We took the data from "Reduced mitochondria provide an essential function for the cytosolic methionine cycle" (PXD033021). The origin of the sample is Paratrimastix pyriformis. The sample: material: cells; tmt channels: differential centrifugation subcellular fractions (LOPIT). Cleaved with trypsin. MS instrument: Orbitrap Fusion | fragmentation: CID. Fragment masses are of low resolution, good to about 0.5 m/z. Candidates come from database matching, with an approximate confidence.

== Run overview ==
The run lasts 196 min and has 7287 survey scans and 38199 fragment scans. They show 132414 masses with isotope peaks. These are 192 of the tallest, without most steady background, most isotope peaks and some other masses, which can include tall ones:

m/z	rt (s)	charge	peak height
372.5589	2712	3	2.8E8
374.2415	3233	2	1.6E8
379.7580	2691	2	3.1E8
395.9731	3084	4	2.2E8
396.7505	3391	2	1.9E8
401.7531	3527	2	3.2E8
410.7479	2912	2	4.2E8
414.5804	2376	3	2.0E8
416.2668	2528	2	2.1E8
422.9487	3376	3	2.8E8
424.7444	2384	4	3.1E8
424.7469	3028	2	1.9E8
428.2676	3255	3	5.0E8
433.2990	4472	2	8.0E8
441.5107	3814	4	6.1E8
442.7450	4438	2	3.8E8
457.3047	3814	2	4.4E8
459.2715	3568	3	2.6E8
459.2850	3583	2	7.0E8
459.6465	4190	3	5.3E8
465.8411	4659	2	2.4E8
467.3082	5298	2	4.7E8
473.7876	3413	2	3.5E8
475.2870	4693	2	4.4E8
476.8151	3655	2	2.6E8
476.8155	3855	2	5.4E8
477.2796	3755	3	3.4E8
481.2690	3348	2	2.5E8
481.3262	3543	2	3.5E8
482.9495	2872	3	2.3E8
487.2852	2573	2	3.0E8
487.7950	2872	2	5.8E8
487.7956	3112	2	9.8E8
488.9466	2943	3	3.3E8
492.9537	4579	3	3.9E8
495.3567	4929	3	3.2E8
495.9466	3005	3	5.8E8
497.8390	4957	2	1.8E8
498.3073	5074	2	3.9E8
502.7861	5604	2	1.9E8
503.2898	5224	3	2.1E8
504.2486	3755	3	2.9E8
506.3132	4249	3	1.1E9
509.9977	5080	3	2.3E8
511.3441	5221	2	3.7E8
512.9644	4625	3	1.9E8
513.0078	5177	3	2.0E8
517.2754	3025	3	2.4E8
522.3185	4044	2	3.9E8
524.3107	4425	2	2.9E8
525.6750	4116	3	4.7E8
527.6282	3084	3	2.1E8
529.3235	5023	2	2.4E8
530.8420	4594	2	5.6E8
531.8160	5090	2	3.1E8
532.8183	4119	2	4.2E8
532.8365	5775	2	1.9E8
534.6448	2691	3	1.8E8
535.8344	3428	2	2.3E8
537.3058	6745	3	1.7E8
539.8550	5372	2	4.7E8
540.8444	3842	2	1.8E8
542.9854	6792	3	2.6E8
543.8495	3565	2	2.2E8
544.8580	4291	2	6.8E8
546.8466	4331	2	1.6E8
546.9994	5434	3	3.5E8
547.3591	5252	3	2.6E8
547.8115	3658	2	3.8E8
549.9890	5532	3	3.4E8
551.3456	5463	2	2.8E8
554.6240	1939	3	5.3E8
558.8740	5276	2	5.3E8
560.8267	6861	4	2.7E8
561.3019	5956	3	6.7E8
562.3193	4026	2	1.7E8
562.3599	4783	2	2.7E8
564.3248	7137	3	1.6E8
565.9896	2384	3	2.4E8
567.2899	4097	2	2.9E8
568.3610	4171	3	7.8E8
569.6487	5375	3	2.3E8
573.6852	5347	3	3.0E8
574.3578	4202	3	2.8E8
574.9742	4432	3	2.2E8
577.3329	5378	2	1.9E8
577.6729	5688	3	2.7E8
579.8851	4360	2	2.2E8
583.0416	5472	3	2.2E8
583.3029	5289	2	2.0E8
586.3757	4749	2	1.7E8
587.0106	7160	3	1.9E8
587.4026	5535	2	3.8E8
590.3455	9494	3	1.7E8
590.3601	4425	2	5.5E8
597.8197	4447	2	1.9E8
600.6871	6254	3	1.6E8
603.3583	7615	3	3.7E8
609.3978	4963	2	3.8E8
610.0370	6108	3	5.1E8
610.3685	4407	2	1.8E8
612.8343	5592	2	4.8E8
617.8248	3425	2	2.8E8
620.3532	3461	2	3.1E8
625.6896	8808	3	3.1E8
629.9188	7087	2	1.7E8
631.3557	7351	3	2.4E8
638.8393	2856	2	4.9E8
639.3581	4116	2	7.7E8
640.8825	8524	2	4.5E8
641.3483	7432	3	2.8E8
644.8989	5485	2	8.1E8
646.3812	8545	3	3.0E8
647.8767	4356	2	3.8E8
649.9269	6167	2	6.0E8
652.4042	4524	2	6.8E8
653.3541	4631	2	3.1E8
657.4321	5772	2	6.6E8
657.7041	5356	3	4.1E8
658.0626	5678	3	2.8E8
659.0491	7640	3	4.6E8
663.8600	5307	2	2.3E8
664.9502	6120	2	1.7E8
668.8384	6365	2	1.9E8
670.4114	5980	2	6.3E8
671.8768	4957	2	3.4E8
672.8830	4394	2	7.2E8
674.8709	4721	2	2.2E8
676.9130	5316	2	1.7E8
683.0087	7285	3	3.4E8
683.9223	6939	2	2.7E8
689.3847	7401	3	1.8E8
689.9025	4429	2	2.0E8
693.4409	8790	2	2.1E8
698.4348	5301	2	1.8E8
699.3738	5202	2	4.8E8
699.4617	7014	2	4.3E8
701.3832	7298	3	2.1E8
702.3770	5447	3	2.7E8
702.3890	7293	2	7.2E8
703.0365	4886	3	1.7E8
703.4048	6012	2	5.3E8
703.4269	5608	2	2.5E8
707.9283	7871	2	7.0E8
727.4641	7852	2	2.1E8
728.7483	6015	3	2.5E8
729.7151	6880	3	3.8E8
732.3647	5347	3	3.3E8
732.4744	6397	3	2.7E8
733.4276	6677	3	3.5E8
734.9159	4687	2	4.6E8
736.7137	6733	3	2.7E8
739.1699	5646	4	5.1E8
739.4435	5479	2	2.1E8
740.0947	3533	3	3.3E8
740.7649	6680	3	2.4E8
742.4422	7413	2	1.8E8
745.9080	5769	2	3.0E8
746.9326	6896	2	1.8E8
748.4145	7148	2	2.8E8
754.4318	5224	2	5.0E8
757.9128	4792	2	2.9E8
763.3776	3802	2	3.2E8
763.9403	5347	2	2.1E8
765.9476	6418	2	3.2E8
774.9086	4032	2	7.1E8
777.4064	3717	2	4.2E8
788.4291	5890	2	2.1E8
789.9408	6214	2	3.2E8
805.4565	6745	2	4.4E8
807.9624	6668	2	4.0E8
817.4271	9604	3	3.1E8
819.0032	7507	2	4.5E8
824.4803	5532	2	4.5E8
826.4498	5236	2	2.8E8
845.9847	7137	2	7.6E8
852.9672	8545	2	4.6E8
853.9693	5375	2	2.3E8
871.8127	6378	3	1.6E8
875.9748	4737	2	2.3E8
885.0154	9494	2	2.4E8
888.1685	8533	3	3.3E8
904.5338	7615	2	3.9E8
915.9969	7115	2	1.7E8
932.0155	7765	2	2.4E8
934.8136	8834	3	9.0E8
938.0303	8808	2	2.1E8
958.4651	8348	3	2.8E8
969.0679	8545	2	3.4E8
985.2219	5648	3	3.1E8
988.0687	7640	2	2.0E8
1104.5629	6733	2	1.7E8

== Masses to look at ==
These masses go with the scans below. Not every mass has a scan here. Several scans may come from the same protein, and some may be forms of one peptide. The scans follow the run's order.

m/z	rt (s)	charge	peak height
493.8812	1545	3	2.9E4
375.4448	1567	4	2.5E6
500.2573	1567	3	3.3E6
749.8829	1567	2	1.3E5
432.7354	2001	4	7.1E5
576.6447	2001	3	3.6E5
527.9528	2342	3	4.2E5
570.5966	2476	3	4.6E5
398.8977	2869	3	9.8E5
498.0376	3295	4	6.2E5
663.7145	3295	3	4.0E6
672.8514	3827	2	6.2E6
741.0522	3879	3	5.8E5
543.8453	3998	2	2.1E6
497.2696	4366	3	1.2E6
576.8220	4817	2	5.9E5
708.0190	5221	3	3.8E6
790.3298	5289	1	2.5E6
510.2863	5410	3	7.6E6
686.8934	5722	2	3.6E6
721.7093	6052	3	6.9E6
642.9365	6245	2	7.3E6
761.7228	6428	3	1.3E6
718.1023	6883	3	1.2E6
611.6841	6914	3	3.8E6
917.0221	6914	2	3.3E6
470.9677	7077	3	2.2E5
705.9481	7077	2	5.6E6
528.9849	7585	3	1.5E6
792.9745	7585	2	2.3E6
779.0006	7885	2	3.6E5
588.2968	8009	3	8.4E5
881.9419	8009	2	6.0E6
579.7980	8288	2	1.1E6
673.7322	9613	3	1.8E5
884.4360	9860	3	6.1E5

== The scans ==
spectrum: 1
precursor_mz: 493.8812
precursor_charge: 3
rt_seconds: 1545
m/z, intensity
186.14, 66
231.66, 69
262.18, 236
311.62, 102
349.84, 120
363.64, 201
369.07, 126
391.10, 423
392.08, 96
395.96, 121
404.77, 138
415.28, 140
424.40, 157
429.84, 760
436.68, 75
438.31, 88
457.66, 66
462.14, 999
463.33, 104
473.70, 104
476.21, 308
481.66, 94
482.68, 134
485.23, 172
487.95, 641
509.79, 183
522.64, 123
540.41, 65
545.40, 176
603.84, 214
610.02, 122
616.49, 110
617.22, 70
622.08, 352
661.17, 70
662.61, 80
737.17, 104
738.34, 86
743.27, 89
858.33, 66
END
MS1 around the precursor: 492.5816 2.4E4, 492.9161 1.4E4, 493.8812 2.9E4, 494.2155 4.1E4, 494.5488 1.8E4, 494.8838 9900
Ions assigned: y2 +SR = 262.18, y3 +E = 391.10, y4 +A = 462.14, y4++ = 231.66, y5 +C(cam) = 622.08, y5++ = 311.62, y6 +D = 737.17, y6++ = 369.07, y7++ +A = 404.77, b7 = 743.27, b8 +D = 858.33, b8++ = 429.84, b9++ +C(cam) = 509.79, b10++ +A = 545.40, b11++ +E = 610.02, b7-NH3++ or b7-H2O++ = 363.64, precursor-H2O+++ = 487.95, y3 isotope = 392.08, y4 isotope = 463.33
Leading candidate: YGHTVNADC(cam)AESR
Reliability: secure, 99%
Source protein: CRE-TAG-53 protein (PAPYR_2922, A0ABQ8UND7)

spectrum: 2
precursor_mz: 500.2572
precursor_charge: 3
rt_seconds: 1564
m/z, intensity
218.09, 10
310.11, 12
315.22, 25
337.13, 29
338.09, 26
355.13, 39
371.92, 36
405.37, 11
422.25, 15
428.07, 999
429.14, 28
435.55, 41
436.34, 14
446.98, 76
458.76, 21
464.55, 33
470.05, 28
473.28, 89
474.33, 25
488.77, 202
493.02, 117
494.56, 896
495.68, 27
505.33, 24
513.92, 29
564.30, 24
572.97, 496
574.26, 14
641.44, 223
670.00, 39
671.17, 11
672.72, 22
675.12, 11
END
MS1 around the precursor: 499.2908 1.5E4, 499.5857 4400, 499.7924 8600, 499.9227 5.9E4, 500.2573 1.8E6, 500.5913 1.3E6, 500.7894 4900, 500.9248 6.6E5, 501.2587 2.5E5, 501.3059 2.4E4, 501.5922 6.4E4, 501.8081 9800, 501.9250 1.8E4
Ions assigned: y2 +PK(tmt) = 473.28, y4++ +LR = 371.92, y6++ +NQ = 493.02, y7++ +C(cam) = 572.97, y8++ +H = 641.44, y8+++ = 428.07, y9++ +G = 670.00, b3 +C(cam)GH = 355.13, b8++ = 513.92, precursor-H2O+++ = 494.56, y2 isotope = 474.33
Leading candidate: C(cam)GHC(cam)NQLRPK(tmt)
Reliability: secure, 99%
Source protein: Ubiquitin-60S ribosomal protein L40 (PAPYR_2168, A0ABQ8UVH7)

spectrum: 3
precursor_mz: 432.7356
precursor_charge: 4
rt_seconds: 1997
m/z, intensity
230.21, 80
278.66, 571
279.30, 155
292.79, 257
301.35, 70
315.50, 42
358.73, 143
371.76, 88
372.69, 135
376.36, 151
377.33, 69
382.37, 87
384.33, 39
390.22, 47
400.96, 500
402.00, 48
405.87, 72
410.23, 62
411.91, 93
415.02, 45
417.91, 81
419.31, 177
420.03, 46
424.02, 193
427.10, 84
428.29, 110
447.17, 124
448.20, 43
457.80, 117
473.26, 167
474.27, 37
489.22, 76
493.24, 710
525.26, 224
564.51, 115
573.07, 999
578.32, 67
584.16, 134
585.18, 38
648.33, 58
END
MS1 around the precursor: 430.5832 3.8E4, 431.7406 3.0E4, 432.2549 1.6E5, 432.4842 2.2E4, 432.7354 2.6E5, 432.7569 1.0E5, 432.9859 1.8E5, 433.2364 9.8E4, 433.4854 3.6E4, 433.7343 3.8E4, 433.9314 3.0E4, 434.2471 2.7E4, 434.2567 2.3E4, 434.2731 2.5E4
Compared with scan 2, the neutral mass is about 229.16 Da heavier. Shared peaks include that scan's y2, y4++, y6++ and y7++. Moved by the same mass: that scan's b3 to 584.16.
Ions assigned: y1 +K(tmt) = 376.36, y2 +P = 473.26, y4++ +LR = 371.76, y6++ +NQ = 493.24, y7++ +C(cam) = 573.07, y7+++ = 382.37, b1 +(tmt)-C(cam) = 390.22, b2 +G = 447.17, b3 +H = 584.16, b3++ = 292.79, b4++ +C(cam) = 372.69, b8+++ or a2 = 419.31, b2 isotope = 448.20, y2 isotope = 474.27, b3 isotope = 585.18
Leading candidate: (tmt)-C(cam)GHC(cam)NQLRPK(tmt)
Reliability: secure, 99%
Source protein: Ubiquitin-60S ribosomal protein L40 (PAPYR_2168, A0ABQ8UVH7)

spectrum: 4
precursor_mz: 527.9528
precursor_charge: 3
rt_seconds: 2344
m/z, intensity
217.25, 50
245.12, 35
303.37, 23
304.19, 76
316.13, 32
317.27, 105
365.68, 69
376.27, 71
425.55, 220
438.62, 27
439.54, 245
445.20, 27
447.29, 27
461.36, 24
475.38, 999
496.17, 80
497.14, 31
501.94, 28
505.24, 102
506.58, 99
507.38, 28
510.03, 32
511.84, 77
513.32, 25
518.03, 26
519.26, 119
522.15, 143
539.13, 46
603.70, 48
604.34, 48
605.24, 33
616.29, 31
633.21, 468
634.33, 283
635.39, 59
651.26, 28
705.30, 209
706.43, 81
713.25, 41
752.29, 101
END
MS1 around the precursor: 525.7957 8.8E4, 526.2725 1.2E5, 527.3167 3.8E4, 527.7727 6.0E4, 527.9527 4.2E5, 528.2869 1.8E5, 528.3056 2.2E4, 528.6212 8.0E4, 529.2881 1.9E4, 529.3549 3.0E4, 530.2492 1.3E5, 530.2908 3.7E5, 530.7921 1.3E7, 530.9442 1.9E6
Ions assigned: y1 +K(tmt) = 376.27, y2 +E = 505.24, y3 +E = 634.33, y4 +A = 705.30, y6++ +PF = 475.38, b2 +(tmt)-HE = 496.17, b3 +H = 633.21, b3++ = 317.27, b4++ +P = 365.68, b5++ +F = 439.54, b8++ +AEE = 603.70, y3-H2O = 616.29, precursor-H2O+++ = 522.15, b2 isotope = 497.14, y3 isotope = 635.39, y4 isotope = 706.43
Leading candidate: (tmt)-HEHPFAEEK(tmt)
Reliability: secure, 99%
Source protein: EXPERA domain-containing protein (PAPYR_2956, A0ABQ8UNG2)

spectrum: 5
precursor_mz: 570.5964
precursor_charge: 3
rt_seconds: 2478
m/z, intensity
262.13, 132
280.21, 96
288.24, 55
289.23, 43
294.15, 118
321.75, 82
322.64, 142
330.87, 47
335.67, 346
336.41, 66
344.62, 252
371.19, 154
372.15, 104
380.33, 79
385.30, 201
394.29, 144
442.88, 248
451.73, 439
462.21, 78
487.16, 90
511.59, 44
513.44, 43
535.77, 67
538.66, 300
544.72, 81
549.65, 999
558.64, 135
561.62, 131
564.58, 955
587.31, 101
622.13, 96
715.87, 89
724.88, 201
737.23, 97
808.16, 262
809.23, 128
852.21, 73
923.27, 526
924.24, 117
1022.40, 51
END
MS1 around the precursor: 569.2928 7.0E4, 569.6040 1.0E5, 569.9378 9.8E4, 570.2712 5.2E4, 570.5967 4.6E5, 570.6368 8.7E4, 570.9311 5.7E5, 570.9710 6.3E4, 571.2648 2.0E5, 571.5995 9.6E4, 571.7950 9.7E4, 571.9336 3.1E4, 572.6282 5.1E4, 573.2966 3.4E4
Against scan 1, this peptide measures about 230.15 Da heavier. Shared peaks include that scan's y2, y5 and y6. Shifted by that mass, divided by the ion's charge: that scan's b8++ to 544.72, b11++ to 724.88.
Ions assigned: y2 +SR = 262.13, y5 +C(cam)AE = 622.13, y6 +D = 737.23, y7 +A = 808.16, y8 +N(deam) = 923.27, y9 +V = 1022.40, y9++ = 511.59, b3 +(tmt)-YGH = 587.31, b3++ = 294.15, b4++ +T = 344.62, b5++ +V = 394.29, b6++ +N(deam) = 451.73, b7++ +A = 487.16, b8++ +D = 544.72, b11++ +C(cam)AE = 724.88, b6-H2O++ = 442.88, b8-H2O++ = 535.77, b11-H2O++ = 715.87, precursor-H2O+++ = 564.58, y7 isotope = 809.23, y8 isotope = 924.24
Leading candidate: (tmt)-YGHTVN(deam)ADC(cam)AESR
Reliability: secure, 98%
Source protein: CRE-TAG-53 protein (PAPYR_2922, A0ABQ8UND7)

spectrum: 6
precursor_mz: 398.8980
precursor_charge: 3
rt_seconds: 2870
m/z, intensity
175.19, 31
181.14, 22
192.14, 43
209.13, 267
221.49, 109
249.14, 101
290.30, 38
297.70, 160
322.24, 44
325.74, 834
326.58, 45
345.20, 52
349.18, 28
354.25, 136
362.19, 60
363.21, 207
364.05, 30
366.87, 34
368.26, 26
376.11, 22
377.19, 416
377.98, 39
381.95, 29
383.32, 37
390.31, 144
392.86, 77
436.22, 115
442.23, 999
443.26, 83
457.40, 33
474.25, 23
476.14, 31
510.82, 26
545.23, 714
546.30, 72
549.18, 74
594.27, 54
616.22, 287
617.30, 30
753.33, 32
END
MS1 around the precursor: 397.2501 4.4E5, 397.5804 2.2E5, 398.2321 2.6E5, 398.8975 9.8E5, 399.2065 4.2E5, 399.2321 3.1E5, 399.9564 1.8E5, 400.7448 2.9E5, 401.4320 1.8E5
Ions assigned: y1 +R = 175.19, y3 +GL = 345.20, y4 +P = 442.23, y4++ = 221.49, y5++ +H = 290.30, y6++ +A = 325.74, y7++ +D = 383.32, b3 +(tmt)-SLD = 545.23, b4 +A = 616.22, b5 +H = 753.33, b5++ = 377.19, b8++ +PGL = 510.82, y4 isotope = 443.26, b3 isotope = 546.30, b4 isotope = 617.30
Leading candidate: (tmt)-SLDAHPGLR
Reliability: probable, 95%
Source protein: 18S rRNA biogenesis protein (PAPYR_6717, A0ABQ8UEM5)

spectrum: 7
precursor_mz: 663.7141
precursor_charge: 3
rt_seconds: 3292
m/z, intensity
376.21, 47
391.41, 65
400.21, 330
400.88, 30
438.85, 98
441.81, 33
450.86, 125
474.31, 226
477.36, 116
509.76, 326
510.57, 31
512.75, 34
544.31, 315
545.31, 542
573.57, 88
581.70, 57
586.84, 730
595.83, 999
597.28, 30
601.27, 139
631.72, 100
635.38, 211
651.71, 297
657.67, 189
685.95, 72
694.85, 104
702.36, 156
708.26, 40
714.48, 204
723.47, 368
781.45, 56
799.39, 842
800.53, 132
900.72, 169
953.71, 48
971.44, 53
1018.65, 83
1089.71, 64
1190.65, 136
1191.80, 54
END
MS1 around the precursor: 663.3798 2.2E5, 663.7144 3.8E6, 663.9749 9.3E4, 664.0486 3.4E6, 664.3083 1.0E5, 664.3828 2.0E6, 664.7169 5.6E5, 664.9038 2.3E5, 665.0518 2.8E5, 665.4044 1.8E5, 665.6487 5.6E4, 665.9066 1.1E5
Ions assigned: y1 +K(tmt) = 376.21, y3 +PA = 544.31, y4 +G = 601.27, y5 +T = 702.36, y6 +P = 799.39, y6++ = 400.21, y7 +T = 900.72, y7++ = 450.86, y8 +A = 971.44, b5 = 708.26, b7++ +PA = 438.85, b8++ +A = 474.31, b9 +A = 1018.65, b9++ = 509.76, b10 +A = 1089.71, b10++ = 545.31, b11 +T = 1190.65, b11++ = 595.83, b13++ +PT = 694.85, b14++ +G = 723.47, y6-H2O = 781.45, y8-H2O++ = 477.36, y9-H2O++ = 512.75, b11-H2O++ = 586.84, b12-H2O++ = 635.38, b13-H2O++ = 685.95, b14-H2O++ = 714.48, precursor-H2O+++ = 657.67, y6 isotope = 800.53, b11 isotope = 1191.80
Leading candidate: (tmt)-HANVGPAAAATPTGPAK(tmt)
Reliability: secure, 99%
Source protein: WW domain-containing protein (PAPYR_5035, A0ABQ8UL73)

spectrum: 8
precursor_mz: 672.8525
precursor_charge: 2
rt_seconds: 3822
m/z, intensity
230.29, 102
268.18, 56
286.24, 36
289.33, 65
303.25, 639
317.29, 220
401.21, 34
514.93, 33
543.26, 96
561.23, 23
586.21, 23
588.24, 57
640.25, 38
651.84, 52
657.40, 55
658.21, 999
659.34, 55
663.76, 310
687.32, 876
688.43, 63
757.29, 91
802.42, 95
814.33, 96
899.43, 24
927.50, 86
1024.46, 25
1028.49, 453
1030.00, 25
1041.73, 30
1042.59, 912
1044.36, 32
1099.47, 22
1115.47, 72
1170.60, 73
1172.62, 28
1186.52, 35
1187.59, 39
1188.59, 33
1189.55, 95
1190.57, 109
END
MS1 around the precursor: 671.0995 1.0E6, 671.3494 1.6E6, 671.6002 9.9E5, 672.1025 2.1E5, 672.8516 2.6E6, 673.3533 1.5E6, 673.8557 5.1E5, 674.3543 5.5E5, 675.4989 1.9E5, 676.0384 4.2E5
Ions assigned: y3 +GAR = 303.25, y6 +GID = 588.24, y7 +V = 687.32, y8 +D = 802.42, y10 +PE = 1028.49, y10++ = 514.93, b1 +(tmt)-S = 317.29, b3 +PE = 543.26, b4 +D = 658.21, b5 +V = 757.29, b6 +G = 814.33, b7 +I = 927.50, b8 +D = 1042.59, b9 +G = 1099.47, b10 +A = 1170.60, y4-NH3 = 401.21, b4-H2O = 640.25, b8-H2O = 1024.46, a1 = 289.33, a7 = 899.43, precursor-H2O++ = 663.76, b4 isotope = 659.34, y7 isotope = 688.43
Leading candidate: (tmt)-SPEDVGIDGAR
Reliability: secure, 99%
Source protein: 18S rRNA biogenesis protein (PAPYR_6717, A0ABQ8UEM5)

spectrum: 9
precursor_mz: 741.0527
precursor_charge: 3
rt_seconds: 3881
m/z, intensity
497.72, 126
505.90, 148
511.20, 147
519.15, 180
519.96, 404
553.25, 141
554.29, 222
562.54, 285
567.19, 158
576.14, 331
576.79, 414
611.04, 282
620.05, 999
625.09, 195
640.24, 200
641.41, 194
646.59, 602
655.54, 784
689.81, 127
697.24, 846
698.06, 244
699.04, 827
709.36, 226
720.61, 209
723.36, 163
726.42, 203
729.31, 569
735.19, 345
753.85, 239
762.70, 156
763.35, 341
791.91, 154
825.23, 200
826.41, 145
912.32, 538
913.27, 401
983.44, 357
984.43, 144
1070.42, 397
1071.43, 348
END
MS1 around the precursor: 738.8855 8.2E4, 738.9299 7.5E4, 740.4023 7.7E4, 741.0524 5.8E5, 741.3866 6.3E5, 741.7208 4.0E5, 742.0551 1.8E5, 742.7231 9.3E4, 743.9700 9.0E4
Ions assigned: y5 = 553.25, y6 +S = 640.24, y7 +G = 697.24, y8 +Q = 825.23, y9 +S = 912.32, y10 +A = 983.44, y11 +S = 1070.42, b7++ = 519.96, b8++ +L = 576.79, b9++ +S = 620.05, b10++ +A = 655.54, b11++ +S = 699.04, b12++ +Q = 763.35, b13++ +G = 791.91, b11-H2O++ = 689.81, b12-H2O++ = 753.85, precursor-H2O+++ = 735.19, y7 isotope = 698.06, y9 isotope = 913.27, y10 isotope = 984.43
Leading candidate: (tmt)-RTLSYSTLSASQGSGYGTR
Reliability: probable, 90%
Source protein: CRE-TAG-53 protein (PAPYR_2922, A0ABQ8UND7)

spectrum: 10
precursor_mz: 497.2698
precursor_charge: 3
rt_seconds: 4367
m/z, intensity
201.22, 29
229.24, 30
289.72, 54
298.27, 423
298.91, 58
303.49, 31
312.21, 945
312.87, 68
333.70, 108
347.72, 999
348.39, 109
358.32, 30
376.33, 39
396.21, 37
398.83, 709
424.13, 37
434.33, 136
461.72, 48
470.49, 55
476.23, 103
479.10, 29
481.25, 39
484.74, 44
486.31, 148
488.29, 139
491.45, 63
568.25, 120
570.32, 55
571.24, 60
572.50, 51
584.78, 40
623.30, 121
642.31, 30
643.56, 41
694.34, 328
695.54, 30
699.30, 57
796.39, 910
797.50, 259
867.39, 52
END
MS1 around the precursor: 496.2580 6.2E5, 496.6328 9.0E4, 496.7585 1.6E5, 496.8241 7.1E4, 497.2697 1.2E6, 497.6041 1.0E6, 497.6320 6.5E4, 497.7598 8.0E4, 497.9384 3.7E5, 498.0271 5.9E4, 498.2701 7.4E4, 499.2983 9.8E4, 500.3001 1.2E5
Ions assigned: y4 = 568.25, y5 +M = 699.30, y6 +P = 796.39, y6++ = 398.83, y7 +A = 867.39, y7++ = 434.33, b1 +(tmt)-Q = 358.32, b2 +Q = 486.31, b3 +H = 623.30, b3++ = 312.21, b4 +A = 694.34, b4++ = 347.72, b5++ +P = 396.21, b6++ +M = 461.72, b8++ +FV = 584.78, y6 isotope = 797.50
Leading candidate: (tmt)-QQHAPMFVFR
Reliability: secure, 99%
Source protein: Zinc finger protein (PAPYR_8633, A0ABQ8UA48)

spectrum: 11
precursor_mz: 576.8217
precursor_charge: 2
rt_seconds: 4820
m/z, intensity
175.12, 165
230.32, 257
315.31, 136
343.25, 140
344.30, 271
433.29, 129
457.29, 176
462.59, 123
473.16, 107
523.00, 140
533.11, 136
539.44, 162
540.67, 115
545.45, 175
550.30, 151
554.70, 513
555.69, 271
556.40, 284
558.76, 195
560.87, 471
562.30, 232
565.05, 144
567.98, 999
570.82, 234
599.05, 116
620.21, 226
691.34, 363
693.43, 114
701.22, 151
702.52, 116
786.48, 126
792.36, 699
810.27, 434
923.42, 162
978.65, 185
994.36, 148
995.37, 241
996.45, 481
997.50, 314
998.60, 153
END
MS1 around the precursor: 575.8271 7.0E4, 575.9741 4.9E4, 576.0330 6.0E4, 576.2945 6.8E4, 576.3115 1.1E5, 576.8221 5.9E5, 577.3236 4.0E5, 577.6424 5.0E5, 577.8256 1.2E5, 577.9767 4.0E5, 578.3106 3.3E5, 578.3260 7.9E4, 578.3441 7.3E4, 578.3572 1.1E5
Ions assigned: y1 +R = 175.12, y4 +ATW = 533.11, y6 +NY = 810.27, b1 +(tmt)-I = 343.25, b2 +N = 457.29, b3 +Y = 620.21, b4 +A = 691.34, b5 +T = 792.36, b6 +W = 978.65, a1 = 315.31, precursor-H2O++ = 567.98
Leading candidate: (tmt)-INYATWR
Reliability: secure, 99%
Source protein: N-acetyltransferase domain-containing protein (PAPYR_4448, A0ABQ8UNU0)

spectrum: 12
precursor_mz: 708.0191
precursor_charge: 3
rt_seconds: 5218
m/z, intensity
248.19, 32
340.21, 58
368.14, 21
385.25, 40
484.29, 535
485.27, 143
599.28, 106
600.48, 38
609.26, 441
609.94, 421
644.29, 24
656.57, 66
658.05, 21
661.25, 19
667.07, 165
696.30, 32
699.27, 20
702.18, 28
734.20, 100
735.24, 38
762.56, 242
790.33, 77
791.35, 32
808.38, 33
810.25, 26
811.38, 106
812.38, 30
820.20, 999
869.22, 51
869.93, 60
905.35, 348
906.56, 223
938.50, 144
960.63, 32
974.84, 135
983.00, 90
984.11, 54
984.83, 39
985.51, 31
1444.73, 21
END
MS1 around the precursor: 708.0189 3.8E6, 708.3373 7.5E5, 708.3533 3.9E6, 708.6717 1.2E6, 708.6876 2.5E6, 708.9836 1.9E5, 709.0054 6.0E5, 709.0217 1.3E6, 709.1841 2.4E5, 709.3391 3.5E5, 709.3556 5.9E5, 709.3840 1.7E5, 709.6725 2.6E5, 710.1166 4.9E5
Ions assigned: y3 +PLR = 385.25, y4 +V = 484.29, y5 +D = 599.28, y7 +PD = 811.38, y10++ +SYR = 609.26, y11++ +N(deam) = 667.07, b4 = 661.25, b5 +E = 790.33, b6 +N(deam) = 905.35, b11++ = 762.56, b12++ +D = 820.20, b13++ +V = 869.22, b15++ +PL = 974.84, y3-NH3 = 368.14, precursor-H2O+++ = 702.18, y4 isotope = 485.27, b5 isotope = 791.35, y7 isotope = 812.38
Leading candidate: (tmt)-ASWSEN(deam)SYRPDDVPLR
Reliability: secure, 99%
Source protein: CRE-TAG-53 protein (PAPYR_2922, A0ABQ8UND7)

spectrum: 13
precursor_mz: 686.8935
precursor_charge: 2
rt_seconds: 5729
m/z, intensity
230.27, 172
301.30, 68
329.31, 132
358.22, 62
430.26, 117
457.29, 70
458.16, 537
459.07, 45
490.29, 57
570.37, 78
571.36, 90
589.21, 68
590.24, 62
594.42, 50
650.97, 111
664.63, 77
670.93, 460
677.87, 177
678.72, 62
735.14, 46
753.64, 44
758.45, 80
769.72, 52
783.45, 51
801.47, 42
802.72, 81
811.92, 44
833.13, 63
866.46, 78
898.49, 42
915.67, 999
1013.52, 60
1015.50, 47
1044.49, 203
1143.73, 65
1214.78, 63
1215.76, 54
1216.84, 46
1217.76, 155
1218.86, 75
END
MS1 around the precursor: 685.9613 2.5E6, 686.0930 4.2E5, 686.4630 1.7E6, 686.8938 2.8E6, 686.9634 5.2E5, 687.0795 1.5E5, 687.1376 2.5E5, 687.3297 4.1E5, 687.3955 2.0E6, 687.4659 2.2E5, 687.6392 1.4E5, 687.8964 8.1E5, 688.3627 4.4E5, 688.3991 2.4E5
Ions assigned: y8 = 915.67, y9 +E = 1044.49, b1 +(tmt)-V = 329.31, b2 +E = 458.16, b5 +PPT = 753.64, b6 +L = 866.46, b7 +F = 1013.52, y4-NH3 = 490.29, y7-NH3 = 801.47, y8-NH3 = 898.49, a1 = 301.30, a2 = 430.26, precursor-H2O++ = 677.87, b2 isotope = 459.07
Leading candidate: (tmt)-VEPPTLFQGR
Reliability: secure, 99%
Source protein: DNA topoisomerase 1 (PAPYR_13459, A0ABQ8U2E5)

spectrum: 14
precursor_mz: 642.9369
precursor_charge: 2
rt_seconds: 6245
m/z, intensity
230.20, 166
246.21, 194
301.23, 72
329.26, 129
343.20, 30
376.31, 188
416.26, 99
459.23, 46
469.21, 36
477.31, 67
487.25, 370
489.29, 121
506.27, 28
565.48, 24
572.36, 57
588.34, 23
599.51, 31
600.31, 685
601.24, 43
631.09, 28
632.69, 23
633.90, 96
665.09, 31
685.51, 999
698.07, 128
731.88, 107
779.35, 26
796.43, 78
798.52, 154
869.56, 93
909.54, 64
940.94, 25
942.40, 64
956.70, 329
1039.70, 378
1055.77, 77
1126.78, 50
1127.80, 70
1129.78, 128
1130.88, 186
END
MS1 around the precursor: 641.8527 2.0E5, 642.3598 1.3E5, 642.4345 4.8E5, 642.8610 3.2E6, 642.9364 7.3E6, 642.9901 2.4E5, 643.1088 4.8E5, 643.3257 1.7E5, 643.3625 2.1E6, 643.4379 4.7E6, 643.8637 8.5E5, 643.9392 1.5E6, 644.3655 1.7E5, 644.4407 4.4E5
Ions assigned: y1 +K(tmt) = 376.31, y2 +L = 489.29, y3 +V = 588.34, y4 +P = 685.51, y4++ = 343.20, y5 +L = 798.52, y6 +A = 869.56, y7 +S = 956.70, b1 +(tmt)-V = 329.26, b2 +S = 416.26, b3 +A = 487.25, b4 +L = 600.31, b6 +PV = 796.43, b7 +L = 909.54, b3-H2O = 469.21, a1 = 301.23, a3 = 459.23, a4 = 572.36, precursor-H2O++ = 633.90, b4 isotope = 601.24
Leading candidate: (tmt)-VSALPVLK(tmt)
Reliability: secure, 99%
Source protein: 18S rRNA biogenesis protein (PAPYR_6717, A0ABQ8UEM5)

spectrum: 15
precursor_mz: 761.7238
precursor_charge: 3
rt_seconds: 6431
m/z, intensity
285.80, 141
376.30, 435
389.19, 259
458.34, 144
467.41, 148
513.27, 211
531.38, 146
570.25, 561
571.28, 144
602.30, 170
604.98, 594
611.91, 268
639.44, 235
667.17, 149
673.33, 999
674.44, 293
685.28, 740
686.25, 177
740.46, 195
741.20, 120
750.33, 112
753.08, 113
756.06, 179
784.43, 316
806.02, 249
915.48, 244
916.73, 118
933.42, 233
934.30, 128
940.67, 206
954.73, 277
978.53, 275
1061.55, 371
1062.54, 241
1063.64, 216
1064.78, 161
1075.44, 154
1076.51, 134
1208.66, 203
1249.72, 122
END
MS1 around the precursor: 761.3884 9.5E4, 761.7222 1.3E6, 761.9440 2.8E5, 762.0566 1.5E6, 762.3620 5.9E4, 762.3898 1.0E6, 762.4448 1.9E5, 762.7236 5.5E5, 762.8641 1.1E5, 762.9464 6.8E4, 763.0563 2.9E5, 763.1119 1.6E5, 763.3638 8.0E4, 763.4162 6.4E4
Ions assigned: y1 +K(tmt) = 376.30, y2 +H = 513.27, y3 +G = 570.25, y3++ = 285.80, y4 +D = 685.28, y5 +V = 784.43, y6 +M = 915.48, y6++ = 458.34, y7 +C(cam) = 1075.44, y8++ +F = 611.91, y11++ +PYQ = 806.02, b3 +(tmt)-VLC(cam) = 602.30, b4 +A = 673.33, b6 +PY = 933.42, b6++ = 467.41, b7 +Q = 1061.55, b7++ = 531.38, b8 +F = 1208.66, b8++ = 604.98, b10++ +C(cam)M = 750.33, b14++ = 954.73, precursor-H2O+++ = 756.06, y3 isotope = 571.28, b4 isotope = 674.44, y4 isotope = 686.25, b6 isotope = 934.30, b7 isotope = 1062.54
Leading candidate: (tmt)-VLC(cam)APYQFC(cam)MVDGHK(tmt)
Reliability: secure, 99%
Source protein: DNA topoisomerase 1 (PAPYR_13459, A0ABQ8U2E5)

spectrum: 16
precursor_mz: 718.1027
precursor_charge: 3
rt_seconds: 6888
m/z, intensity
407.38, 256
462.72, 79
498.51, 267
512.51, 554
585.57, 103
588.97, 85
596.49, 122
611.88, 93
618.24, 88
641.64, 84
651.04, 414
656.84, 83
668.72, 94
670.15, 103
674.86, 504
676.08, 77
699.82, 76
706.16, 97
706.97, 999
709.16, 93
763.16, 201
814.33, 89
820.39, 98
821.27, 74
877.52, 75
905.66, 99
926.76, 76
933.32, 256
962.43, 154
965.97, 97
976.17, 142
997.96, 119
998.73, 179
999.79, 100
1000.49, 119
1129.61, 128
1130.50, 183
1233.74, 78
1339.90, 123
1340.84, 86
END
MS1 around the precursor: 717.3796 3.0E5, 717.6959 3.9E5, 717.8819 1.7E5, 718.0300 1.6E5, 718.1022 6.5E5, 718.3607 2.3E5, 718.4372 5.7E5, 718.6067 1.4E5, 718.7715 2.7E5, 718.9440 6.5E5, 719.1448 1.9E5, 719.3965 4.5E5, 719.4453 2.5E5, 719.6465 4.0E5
Ions assigned: y7 = 814.33, y10 +PAF = 1129.61, y12 +PL = 1339.90, y14++ +LK(tmt) = 905.66, b3++ +(tmt)-LLK(tmt) = 407.38, b5++ +PL = 512.51, b7++ +PA = 596.49, b8++ +F = 670.15, b10++ +GE = 763.16, b11++ +N = 820.39, b13++ +PE = 933.32, y12 isotope = 1340.84
Leading candidate: (tmt)-LLK(tmt)PLPAFGENPELR
Reliability: secure, 99%
Source protein: AAA+ ATPase domain-containing protein (PAPYR_7459, A0ABQ8UIB8)

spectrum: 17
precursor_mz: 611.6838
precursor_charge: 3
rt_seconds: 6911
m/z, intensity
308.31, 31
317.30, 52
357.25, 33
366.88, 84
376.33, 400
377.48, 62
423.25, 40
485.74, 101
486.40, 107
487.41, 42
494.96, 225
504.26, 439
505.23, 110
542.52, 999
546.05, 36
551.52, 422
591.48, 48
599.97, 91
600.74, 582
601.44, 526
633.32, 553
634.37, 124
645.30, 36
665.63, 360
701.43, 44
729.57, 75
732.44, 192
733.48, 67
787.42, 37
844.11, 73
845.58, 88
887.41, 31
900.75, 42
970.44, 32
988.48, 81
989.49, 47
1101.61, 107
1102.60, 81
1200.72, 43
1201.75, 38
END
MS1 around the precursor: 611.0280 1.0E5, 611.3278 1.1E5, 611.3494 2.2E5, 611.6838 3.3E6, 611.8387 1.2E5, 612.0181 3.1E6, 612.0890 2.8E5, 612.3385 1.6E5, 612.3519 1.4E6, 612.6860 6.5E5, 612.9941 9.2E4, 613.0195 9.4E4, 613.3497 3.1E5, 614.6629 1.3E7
Ions assigned: y1 +K(tmt) = 376.33, y2 +Q = 504.26, y3 +E = 633.32, y3++ = 317.30, y4 +V = 732.44, y4++ = 366.88, y5 +L = 845.58, b4 = 701.43, b5 +W = 887.41, b6 +T = 988.48, b6++ = 494.96, b7 +L = 1101.61, b7++ = 551.52, b8 +V = 1200.72, b8++ = 600.74, b9++ +E = 665.63, b10++ +Q = 729.57, b6-H2O = 970.44, b6-H2O++ = 485.74, b7-H2O++ = 542.52, y1 isotope = 377.48, y2 isotope = 505.23, y3 isotope = 634.37, y4 isotope = 733.48, b6 isotope = 989.49, b7 isotope = 1102.60, b8 isotope = 1201.75
Leading candidate: (tmt)-LPNM(ox)WTLVEQK(tmt)
Reliability: secure, 99%
Source protein: CRE-TAG-53 protein (PAPYR_2922, A0ABQ8UND7)

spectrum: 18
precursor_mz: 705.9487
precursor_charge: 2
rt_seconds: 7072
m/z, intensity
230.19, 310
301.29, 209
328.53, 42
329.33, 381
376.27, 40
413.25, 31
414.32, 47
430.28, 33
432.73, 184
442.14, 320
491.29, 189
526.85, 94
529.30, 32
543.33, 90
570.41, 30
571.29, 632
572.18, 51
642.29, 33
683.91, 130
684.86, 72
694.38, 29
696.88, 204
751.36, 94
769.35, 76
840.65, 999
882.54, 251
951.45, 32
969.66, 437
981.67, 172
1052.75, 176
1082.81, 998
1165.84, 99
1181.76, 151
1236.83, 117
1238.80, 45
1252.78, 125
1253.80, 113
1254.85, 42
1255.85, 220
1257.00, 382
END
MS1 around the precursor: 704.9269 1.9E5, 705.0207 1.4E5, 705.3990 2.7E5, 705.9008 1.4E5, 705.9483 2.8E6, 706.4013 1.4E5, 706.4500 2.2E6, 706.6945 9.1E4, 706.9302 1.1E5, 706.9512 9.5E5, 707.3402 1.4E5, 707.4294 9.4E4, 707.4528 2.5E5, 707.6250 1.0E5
Ions assigned: y4 = 430.28, y5 +V = 529.30, y8 +PTL = 840.65, y9 +E = 969.66, y10 +I = 1082.81, b1 +(tmt)-V = 329.33, b3 +IE = 571.29, b6 +PTL = 882.54, b7 +V = 981.67, b8 +A = 1052.75, b9 +L = 1165.84, b10 +A = 1236.83, y4-NH3 = 413.25, a1 = 301.29, a2 = 414.32, a3 = 543.33, precursor-H2O++ = 696.88, b3 isotope = 572.18
Leading candidate: (tmt)-VIEPTLVALAR
Reliability: secure, 99%
Source protein: Ubiquitin-60S ribosomal protein L40 (PAPYR_2168, A0ABQ8UVH7)

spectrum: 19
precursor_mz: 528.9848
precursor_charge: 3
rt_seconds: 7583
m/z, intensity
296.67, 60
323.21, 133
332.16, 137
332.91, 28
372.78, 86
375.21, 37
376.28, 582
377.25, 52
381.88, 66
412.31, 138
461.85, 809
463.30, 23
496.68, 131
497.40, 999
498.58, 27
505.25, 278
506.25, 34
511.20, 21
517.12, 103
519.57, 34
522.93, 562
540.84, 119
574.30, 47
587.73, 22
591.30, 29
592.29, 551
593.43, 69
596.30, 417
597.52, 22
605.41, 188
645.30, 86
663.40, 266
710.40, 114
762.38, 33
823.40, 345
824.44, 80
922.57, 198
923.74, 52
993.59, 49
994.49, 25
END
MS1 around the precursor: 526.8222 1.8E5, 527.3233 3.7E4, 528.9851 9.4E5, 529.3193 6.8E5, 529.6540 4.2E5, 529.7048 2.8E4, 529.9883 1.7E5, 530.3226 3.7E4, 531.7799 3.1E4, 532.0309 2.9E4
Ions assigned: y1 +K(tmt) = 376.28, y2 +E = 505.25, y3 +S = 592.29, y3++ = 296.67, y4 +A = 663.40, y4++ = 332.16, y5 +V = 762.38, y5++ = 381.88, b4 = 710.40, b5 +L = 823.40, b5++ = 412.31, b6 +V = 922.57, b6++ = 461.85, b7 +A = 993.59, b7++ = 497.40, b8++ +S = 540.84, b9++ +E = 605.41, y3-H2O = 574.30, y4-H2O = 645.30, y5-H2O++ = 372.78, b9-H2O++ = 596.30, precursor-H2O+++ = 522.93, y1 isotope = 377.25, y2 isotope = 506.25, y3 isotope = 593.43, b5 isotope = 824.44, b6 isotope = 923.74, b7 isotope = 994.49
Leading candidate: (tmt)-LFGYLVASEK(tmt)
Reliability: secure, 99%
Source protein: Zinc finger protein (PAPYR_8633, A0ABQ8UA48)

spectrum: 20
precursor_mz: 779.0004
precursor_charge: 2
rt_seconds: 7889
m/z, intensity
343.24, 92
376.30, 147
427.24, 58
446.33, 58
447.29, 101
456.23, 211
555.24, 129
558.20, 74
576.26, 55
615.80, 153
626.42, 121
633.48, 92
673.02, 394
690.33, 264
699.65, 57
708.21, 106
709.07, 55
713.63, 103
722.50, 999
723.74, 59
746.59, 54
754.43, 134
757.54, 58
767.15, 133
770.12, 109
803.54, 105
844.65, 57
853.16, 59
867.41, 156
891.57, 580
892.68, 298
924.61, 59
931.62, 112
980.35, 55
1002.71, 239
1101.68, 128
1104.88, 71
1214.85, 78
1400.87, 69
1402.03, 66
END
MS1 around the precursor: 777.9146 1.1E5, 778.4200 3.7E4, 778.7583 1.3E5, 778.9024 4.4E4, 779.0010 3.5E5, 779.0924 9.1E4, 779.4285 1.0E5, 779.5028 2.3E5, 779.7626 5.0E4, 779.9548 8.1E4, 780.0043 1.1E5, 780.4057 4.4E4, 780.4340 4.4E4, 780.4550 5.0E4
Ions assigned: y1 +K(tmt) = 376.30, y2 +A = 447.29, y3 +W = 633.48, y4 +G = 690.33, y5 +L = 803.54, y6 +Q = 931.62, y7 +A = 1002.71, y8 +V = 1101.68, y9 +L = 1214.85, b1 +(tmt)-L = 343.24, b2 +L = 456.23, b3 +V = 555.24, b4 +A = 626.42, b5 +Q = 754.43, b6 +L = 867.41, b7 +G = 924.61, precursor-H2O++ = 770.12
Leading candidate: (tmt)-LLVAQLGWAK(tmt)
Reliability: secure, 99%
Source protein: N-acetyltransferase domain-containing protein (PAPYR_4448, A0ABQ8UNU0)

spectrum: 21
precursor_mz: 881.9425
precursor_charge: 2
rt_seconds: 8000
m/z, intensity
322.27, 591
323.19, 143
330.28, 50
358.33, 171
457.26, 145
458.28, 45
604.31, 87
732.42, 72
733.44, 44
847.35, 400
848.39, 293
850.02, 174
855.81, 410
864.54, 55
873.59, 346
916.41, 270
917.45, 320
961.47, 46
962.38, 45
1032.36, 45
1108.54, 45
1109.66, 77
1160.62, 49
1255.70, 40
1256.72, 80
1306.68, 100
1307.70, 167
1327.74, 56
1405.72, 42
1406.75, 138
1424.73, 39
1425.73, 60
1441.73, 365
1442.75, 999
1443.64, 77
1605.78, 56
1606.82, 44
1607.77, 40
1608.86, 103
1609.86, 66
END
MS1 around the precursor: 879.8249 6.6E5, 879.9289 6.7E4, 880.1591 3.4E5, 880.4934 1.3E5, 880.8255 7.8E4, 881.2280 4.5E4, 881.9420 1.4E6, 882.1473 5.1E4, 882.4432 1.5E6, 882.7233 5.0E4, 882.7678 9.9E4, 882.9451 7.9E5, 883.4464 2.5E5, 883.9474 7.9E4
Ions assigned: y2 +FR = 322.27, y7 = 916.41, y10 +FQD = 1306.68, y11 +V = 1405.72, b1 +(tmt)-Q = 358.33, b2 +V = 457.26, b3 +F = 604.31, b4 +Q = 732.42, b5 +D = 847.35, b6 +N = 961.47, b7 +F = 1108.54, b8 +F = 1255.70, b10 +AD = 1441.73, b10-NH3 = 1424.73, a1 = 330.28, b2 isotope = 458.28, b4 isotope = 733.44
Leading candidate: (tmt)-QVFQDNFFADFR
Reliability: secure, 99%
Source protein: DNA topoisomerase 1 (PAPYR_13459, A0ABQ8U2E5)

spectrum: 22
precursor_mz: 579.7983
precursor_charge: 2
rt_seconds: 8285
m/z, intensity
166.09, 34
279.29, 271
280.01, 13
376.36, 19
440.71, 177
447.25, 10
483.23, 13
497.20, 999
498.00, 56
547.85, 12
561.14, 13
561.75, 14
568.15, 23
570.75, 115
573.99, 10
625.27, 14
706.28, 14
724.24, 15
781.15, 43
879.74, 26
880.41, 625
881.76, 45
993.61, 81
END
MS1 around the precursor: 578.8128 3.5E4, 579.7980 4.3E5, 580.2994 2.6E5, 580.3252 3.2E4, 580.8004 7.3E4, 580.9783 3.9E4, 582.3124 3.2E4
Ions assigned: y1 +F = 166.09, y2 +L = 279.29, b4 = 724.24, b5 +G = 781.15, b6 +V = 880.41, b7 +L = 993.61, b4-H2O = 706.28, precursor-H2O++ = 570.75
Leading candidate: (tmt)-DDTYGVLF
Reliability: secure, 99%
Source protein: CRE-TAG-53 protein (PAPYR_2922, A0ABQ8UND7)

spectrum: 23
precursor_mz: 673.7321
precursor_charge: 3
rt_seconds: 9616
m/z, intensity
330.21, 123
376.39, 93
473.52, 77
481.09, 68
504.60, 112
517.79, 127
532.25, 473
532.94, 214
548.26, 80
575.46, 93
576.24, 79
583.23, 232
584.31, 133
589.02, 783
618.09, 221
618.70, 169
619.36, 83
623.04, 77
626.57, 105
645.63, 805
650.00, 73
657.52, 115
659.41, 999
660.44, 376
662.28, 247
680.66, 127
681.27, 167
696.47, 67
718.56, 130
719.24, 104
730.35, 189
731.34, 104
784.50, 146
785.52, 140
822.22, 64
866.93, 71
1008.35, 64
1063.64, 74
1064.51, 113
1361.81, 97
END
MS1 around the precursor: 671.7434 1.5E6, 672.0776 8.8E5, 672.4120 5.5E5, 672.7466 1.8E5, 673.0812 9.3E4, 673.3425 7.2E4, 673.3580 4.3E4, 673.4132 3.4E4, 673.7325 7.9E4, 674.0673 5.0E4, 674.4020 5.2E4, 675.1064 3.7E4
Ions assigned: y1 +K(tmt) = 376.39, y3 +PW = 659.41, y3++ = 330.21, y4 +A = 730.35, b3 +(tmt)-YPQ = 618.09, b7 = 1063.64, b7++ = 532.25, b8++ +L = 589.02, b9++ +L = 645.63, b10++ +A = 681.27, b12++ +PW = 822.22, y3 isotope = 660.44
Leading candidate: (tmt)-YPQLFQGLLAPWK(tmt)
Reliability: secure, 99%
Source protein: AAA+ ATPase domain-containing protein (PAPYR_7459, A0ABQ8UIB8)

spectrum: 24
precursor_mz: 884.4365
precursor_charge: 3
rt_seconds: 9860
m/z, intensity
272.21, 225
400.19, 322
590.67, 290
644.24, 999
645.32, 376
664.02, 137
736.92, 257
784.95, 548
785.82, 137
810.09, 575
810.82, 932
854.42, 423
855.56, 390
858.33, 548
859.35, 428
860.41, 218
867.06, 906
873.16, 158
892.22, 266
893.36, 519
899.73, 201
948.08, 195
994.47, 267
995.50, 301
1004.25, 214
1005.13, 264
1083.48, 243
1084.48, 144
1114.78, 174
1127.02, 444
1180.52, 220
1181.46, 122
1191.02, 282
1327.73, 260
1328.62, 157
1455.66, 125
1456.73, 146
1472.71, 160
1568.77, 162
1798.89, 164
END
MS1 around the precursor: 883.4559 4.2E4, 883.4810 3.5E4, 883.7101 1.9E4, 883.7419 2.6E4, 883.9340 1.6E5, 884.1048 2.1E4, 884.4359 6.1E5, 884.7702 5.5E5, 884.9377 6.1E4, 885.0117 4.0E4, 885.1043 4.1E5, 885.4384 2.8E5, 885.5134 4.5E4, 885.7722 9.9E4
Ions assigned: y2 +PR = 272.21, y3 +Q = 400.19, y5 +PF = 644.24, y7 +PL = 854.42, y9 +ND = 1083.48, y14++ = 893.36, b6 = 994.47, b7 +W = 1180.52, b8 +F = 1327.73, b9 +Q = 1455.66, b10 +I = 1568.77, b10++ = 784.95, b12++ +ND = 899.73, b13++ +P = 948.08, b14++ +L = 1004.25, b16++ +PF = 1127.02, b17++ +Q = 1191.02, b14-H2O++ = 995.50, b7++ or y10-NH3++ = 590.67, y5 isotope = 645.32, y9 isotope = 1084.48, b7 isotope = 1181.46, b8 isotope = 1328.62
Leading candidate: (tmt)-DFDQMQWFQINDPLPFQPR
Reliability: secure, 99%
Source protein: CRE-TAG-53 protein (PAPYR_2922, A0ABQ8UND7)

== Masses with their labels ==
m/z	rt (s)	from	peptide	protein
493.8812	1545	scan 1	YGHTVNADC(cam)AESR	CRE-TAG-53 protein (A0ABQ8UND7)
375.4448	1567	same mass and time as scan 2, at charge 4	C(cam)GHC(cam)NQLRPK(tmt)	Ubiquitin-60S ribosomal protein L40 (A0ABQ8UVH7)
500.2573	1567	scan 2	C(cam)GHC(cam)NQLRPK(tmt)	Ubiquitin-60S ribosomal protein L40 (A0ABQ8UVH7)
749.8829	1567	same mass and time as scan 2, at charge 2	C(cam)GHC(cam)NQLRPK(tmt)	Ubiquitin-60S ribosomal protein L40 (A0ABQ8UVH7)
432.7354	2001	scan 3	(tmt)-C(cam)GHC(cam)NQLRPK(tmt)	Ubiquitin-60S ribosomal protein L40 (A0ABQ8UVH7)
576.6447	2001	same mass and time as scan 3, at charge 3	(tmt)-C(cam)GHC(cam)NQLRPK(tmt)	Ubiquitin-60S ribosomal protein L40 (A0ABQ8UVH7)
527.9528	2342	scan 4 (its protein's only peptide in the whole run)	(tmt)-HEHPFAEEK(tmt)	EXPERA domain-containing protein (A0ABQ8UNG2) (rests on one peptide)
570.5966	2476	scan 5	(tmt)-YGHTVN(deam)ADC(cam)AESR	CRE-TAG-53 protein (A0ABQ8UND7)
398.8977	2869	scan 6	(tmt)-SLDAHPGLR	18S rRNA biogenesis protein (A0ABQ8UEM5)
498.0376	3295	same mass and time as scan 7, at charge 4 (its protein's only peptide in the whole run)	(tmt)-HANVGPAAAATPTGPAK(tmt)	WW domain-containing protein (A0ABQ8UL73) (rests on one peptide)
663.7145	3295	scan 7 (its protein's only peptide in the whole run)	(tmt)-HANVGPAAAATPTGPAK(tmt)	WW domain-containing protein (A0ABQ8UL73) (rests on one peptide)
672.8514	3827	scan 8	(tmt)-SPEDVGIDGAR	18S rRNA biogenesis protein (A0ABQ8UEM5)
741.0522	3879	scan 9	(tmt)-RTLSYSTLSASQGSGYGTR	CRE-TAG-53 protein (A0ABQ8UND7)
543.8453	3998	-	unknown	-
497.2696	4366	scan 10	(tmt)-QQHAPMFVFR	Zinc finger protein (A0ABQ8UA48)
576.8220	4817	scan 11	(tmt)-INYATWR	N-acetyltransferase domain-containing protein (A0ABQ8UNU0)
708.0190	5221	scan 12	(tmt)-ASWSEN(deam)SYRPDDVPLR	CRE-TAG-53 protein (A0ABQ8UND7)
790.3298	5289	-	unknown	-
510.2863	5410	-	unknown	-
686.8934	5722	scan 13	(tmt)-VEPPTLFQGR	DNA topoisomerase 1 (A0ABQ8U2E5)
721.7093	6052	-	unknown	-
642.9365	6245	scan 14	(tmt)-VSALPVLK(tmt)	18S rRNA biogenesis protein (A0ABQ8UEM5)
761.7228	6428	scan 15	(tmt)-VLC(cam)APYQFC(cam)MVDGHK(tmt)	DNA topoisomerase 1 (A0ABQ8U2E5)
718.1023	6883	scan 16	(tmt)-LLK(tmt)PLPAFGENPELR	AAA+ ATPase domain-containing protein (A0ABQ8UIB8)
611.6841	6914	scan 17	(tmt)-LPNM(ox)WTLVEQK(tmt)	CRE-TAG-53 protein (A0ABQ8UND7)
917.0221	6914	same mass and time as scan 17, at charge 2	(tmt)-LPNM(ox)WTLVEQK(tmt)	CRE-TAG-53 protein (A0ABQ8UND7)
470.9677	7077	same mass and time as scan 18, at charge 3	(tmt)-VIEPTLVALAR	Ubiquitin-60S ribosomal protein L40 (A0ABQ8UVH7)
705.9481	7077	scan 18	(tmt)-VIEPTLVALAR	Ubiquitin-60S ribosomal protein L40 (A0ABQ8UVH7)
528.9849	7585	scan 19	(tmt)-LFGYLVASEK(tmt)	Zinc finger protein (A0ABQ8UA48)
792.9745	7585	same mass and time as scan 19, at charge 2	(tmt)-LFGYLVASEK(tmt)	Zinc finger protein (A0ABQ8UA48)
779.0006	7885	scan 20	(tmt)-LLVAQLGWAK(tmt)	N-acetyltransferase domain-containing protein (A0ABQ8UNU0)
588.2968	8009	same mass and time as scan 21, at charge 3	(tmt)-QVFQDNFFADFR	DNA topoisomerase 1 (A0ABQ8U2E5)
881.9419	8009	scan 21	(tmt)-QVFQDNFFADFR	DNA topoisomerase 1 (A0ABQ8U2E5)
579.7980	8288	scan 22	(tmt)-DDTYGVLF	CRE-TAG-53 protein (A0ABQ8UND7)
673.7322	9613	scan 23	(tmt)-YPQLFQGLLAPWK(tmt)	AAA+ ATPase domain-containing protein (A0ABQ8UIB8)
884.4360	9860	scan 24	(tmt)-DFDQMQWFQINDPLPFQPR	CRE-TAG-53 protein (A0ABQ8UND7)

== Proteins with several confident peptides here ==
- Scans 1, 5, 9, 12, 17, 22 and 24: 6 peptides of CRE-TAG-53 protein (PAPYR_2922, A0ABQ8UND7). These scans cover residues 18-28, 44-51, 125-156, 242-257 and 647-665 of its 665 residues.
- Scans 2, 3 and 18: 2 peptides of Ubiquitin-60S ribosomal protein L40 (PAPYR_2168, A0ABQ8UVH7). These scans cover residues 77-87 and 115-124 of its 128 residues.
- Scans 6, 8 and 14: 3 peptides of 18S rRNA biogenesis protein (PAPYR_6717, A0ABQ8UEM5). These scans cover residues 31-39, 133-140 and 264-274 of its 979 residues.
- Scans 10 and 19: 2 peptides of Zinc finger protein (PAPYR_8633, A0ABQ8UA48). These scans cover residues 541-550 and 781-790 of its 857 residues.
- Scans 11 and 20: 2 peptides of N-acetyltransferase domain-containing protein (PAPYR_4448, A0ABQ8UNU0). These scans cover residues 161-170 and 201-207 of its 241 residues.
- Scans 13, 15 and 21: 3 peptides of DNA topoisomerase 1 (PAPYR_13459, A0ABQ8U2E5). These scans cover residues 118-129, 179-193 and 201-210 of its 324 residues.
- Scans 16 and 23: 2 peptides of AAA+ ATPase domain-containing protein (PAPYR_7459, A0ABQ8UIB8). These scans cover residues 377-391 and 433-445 of its 998 residues.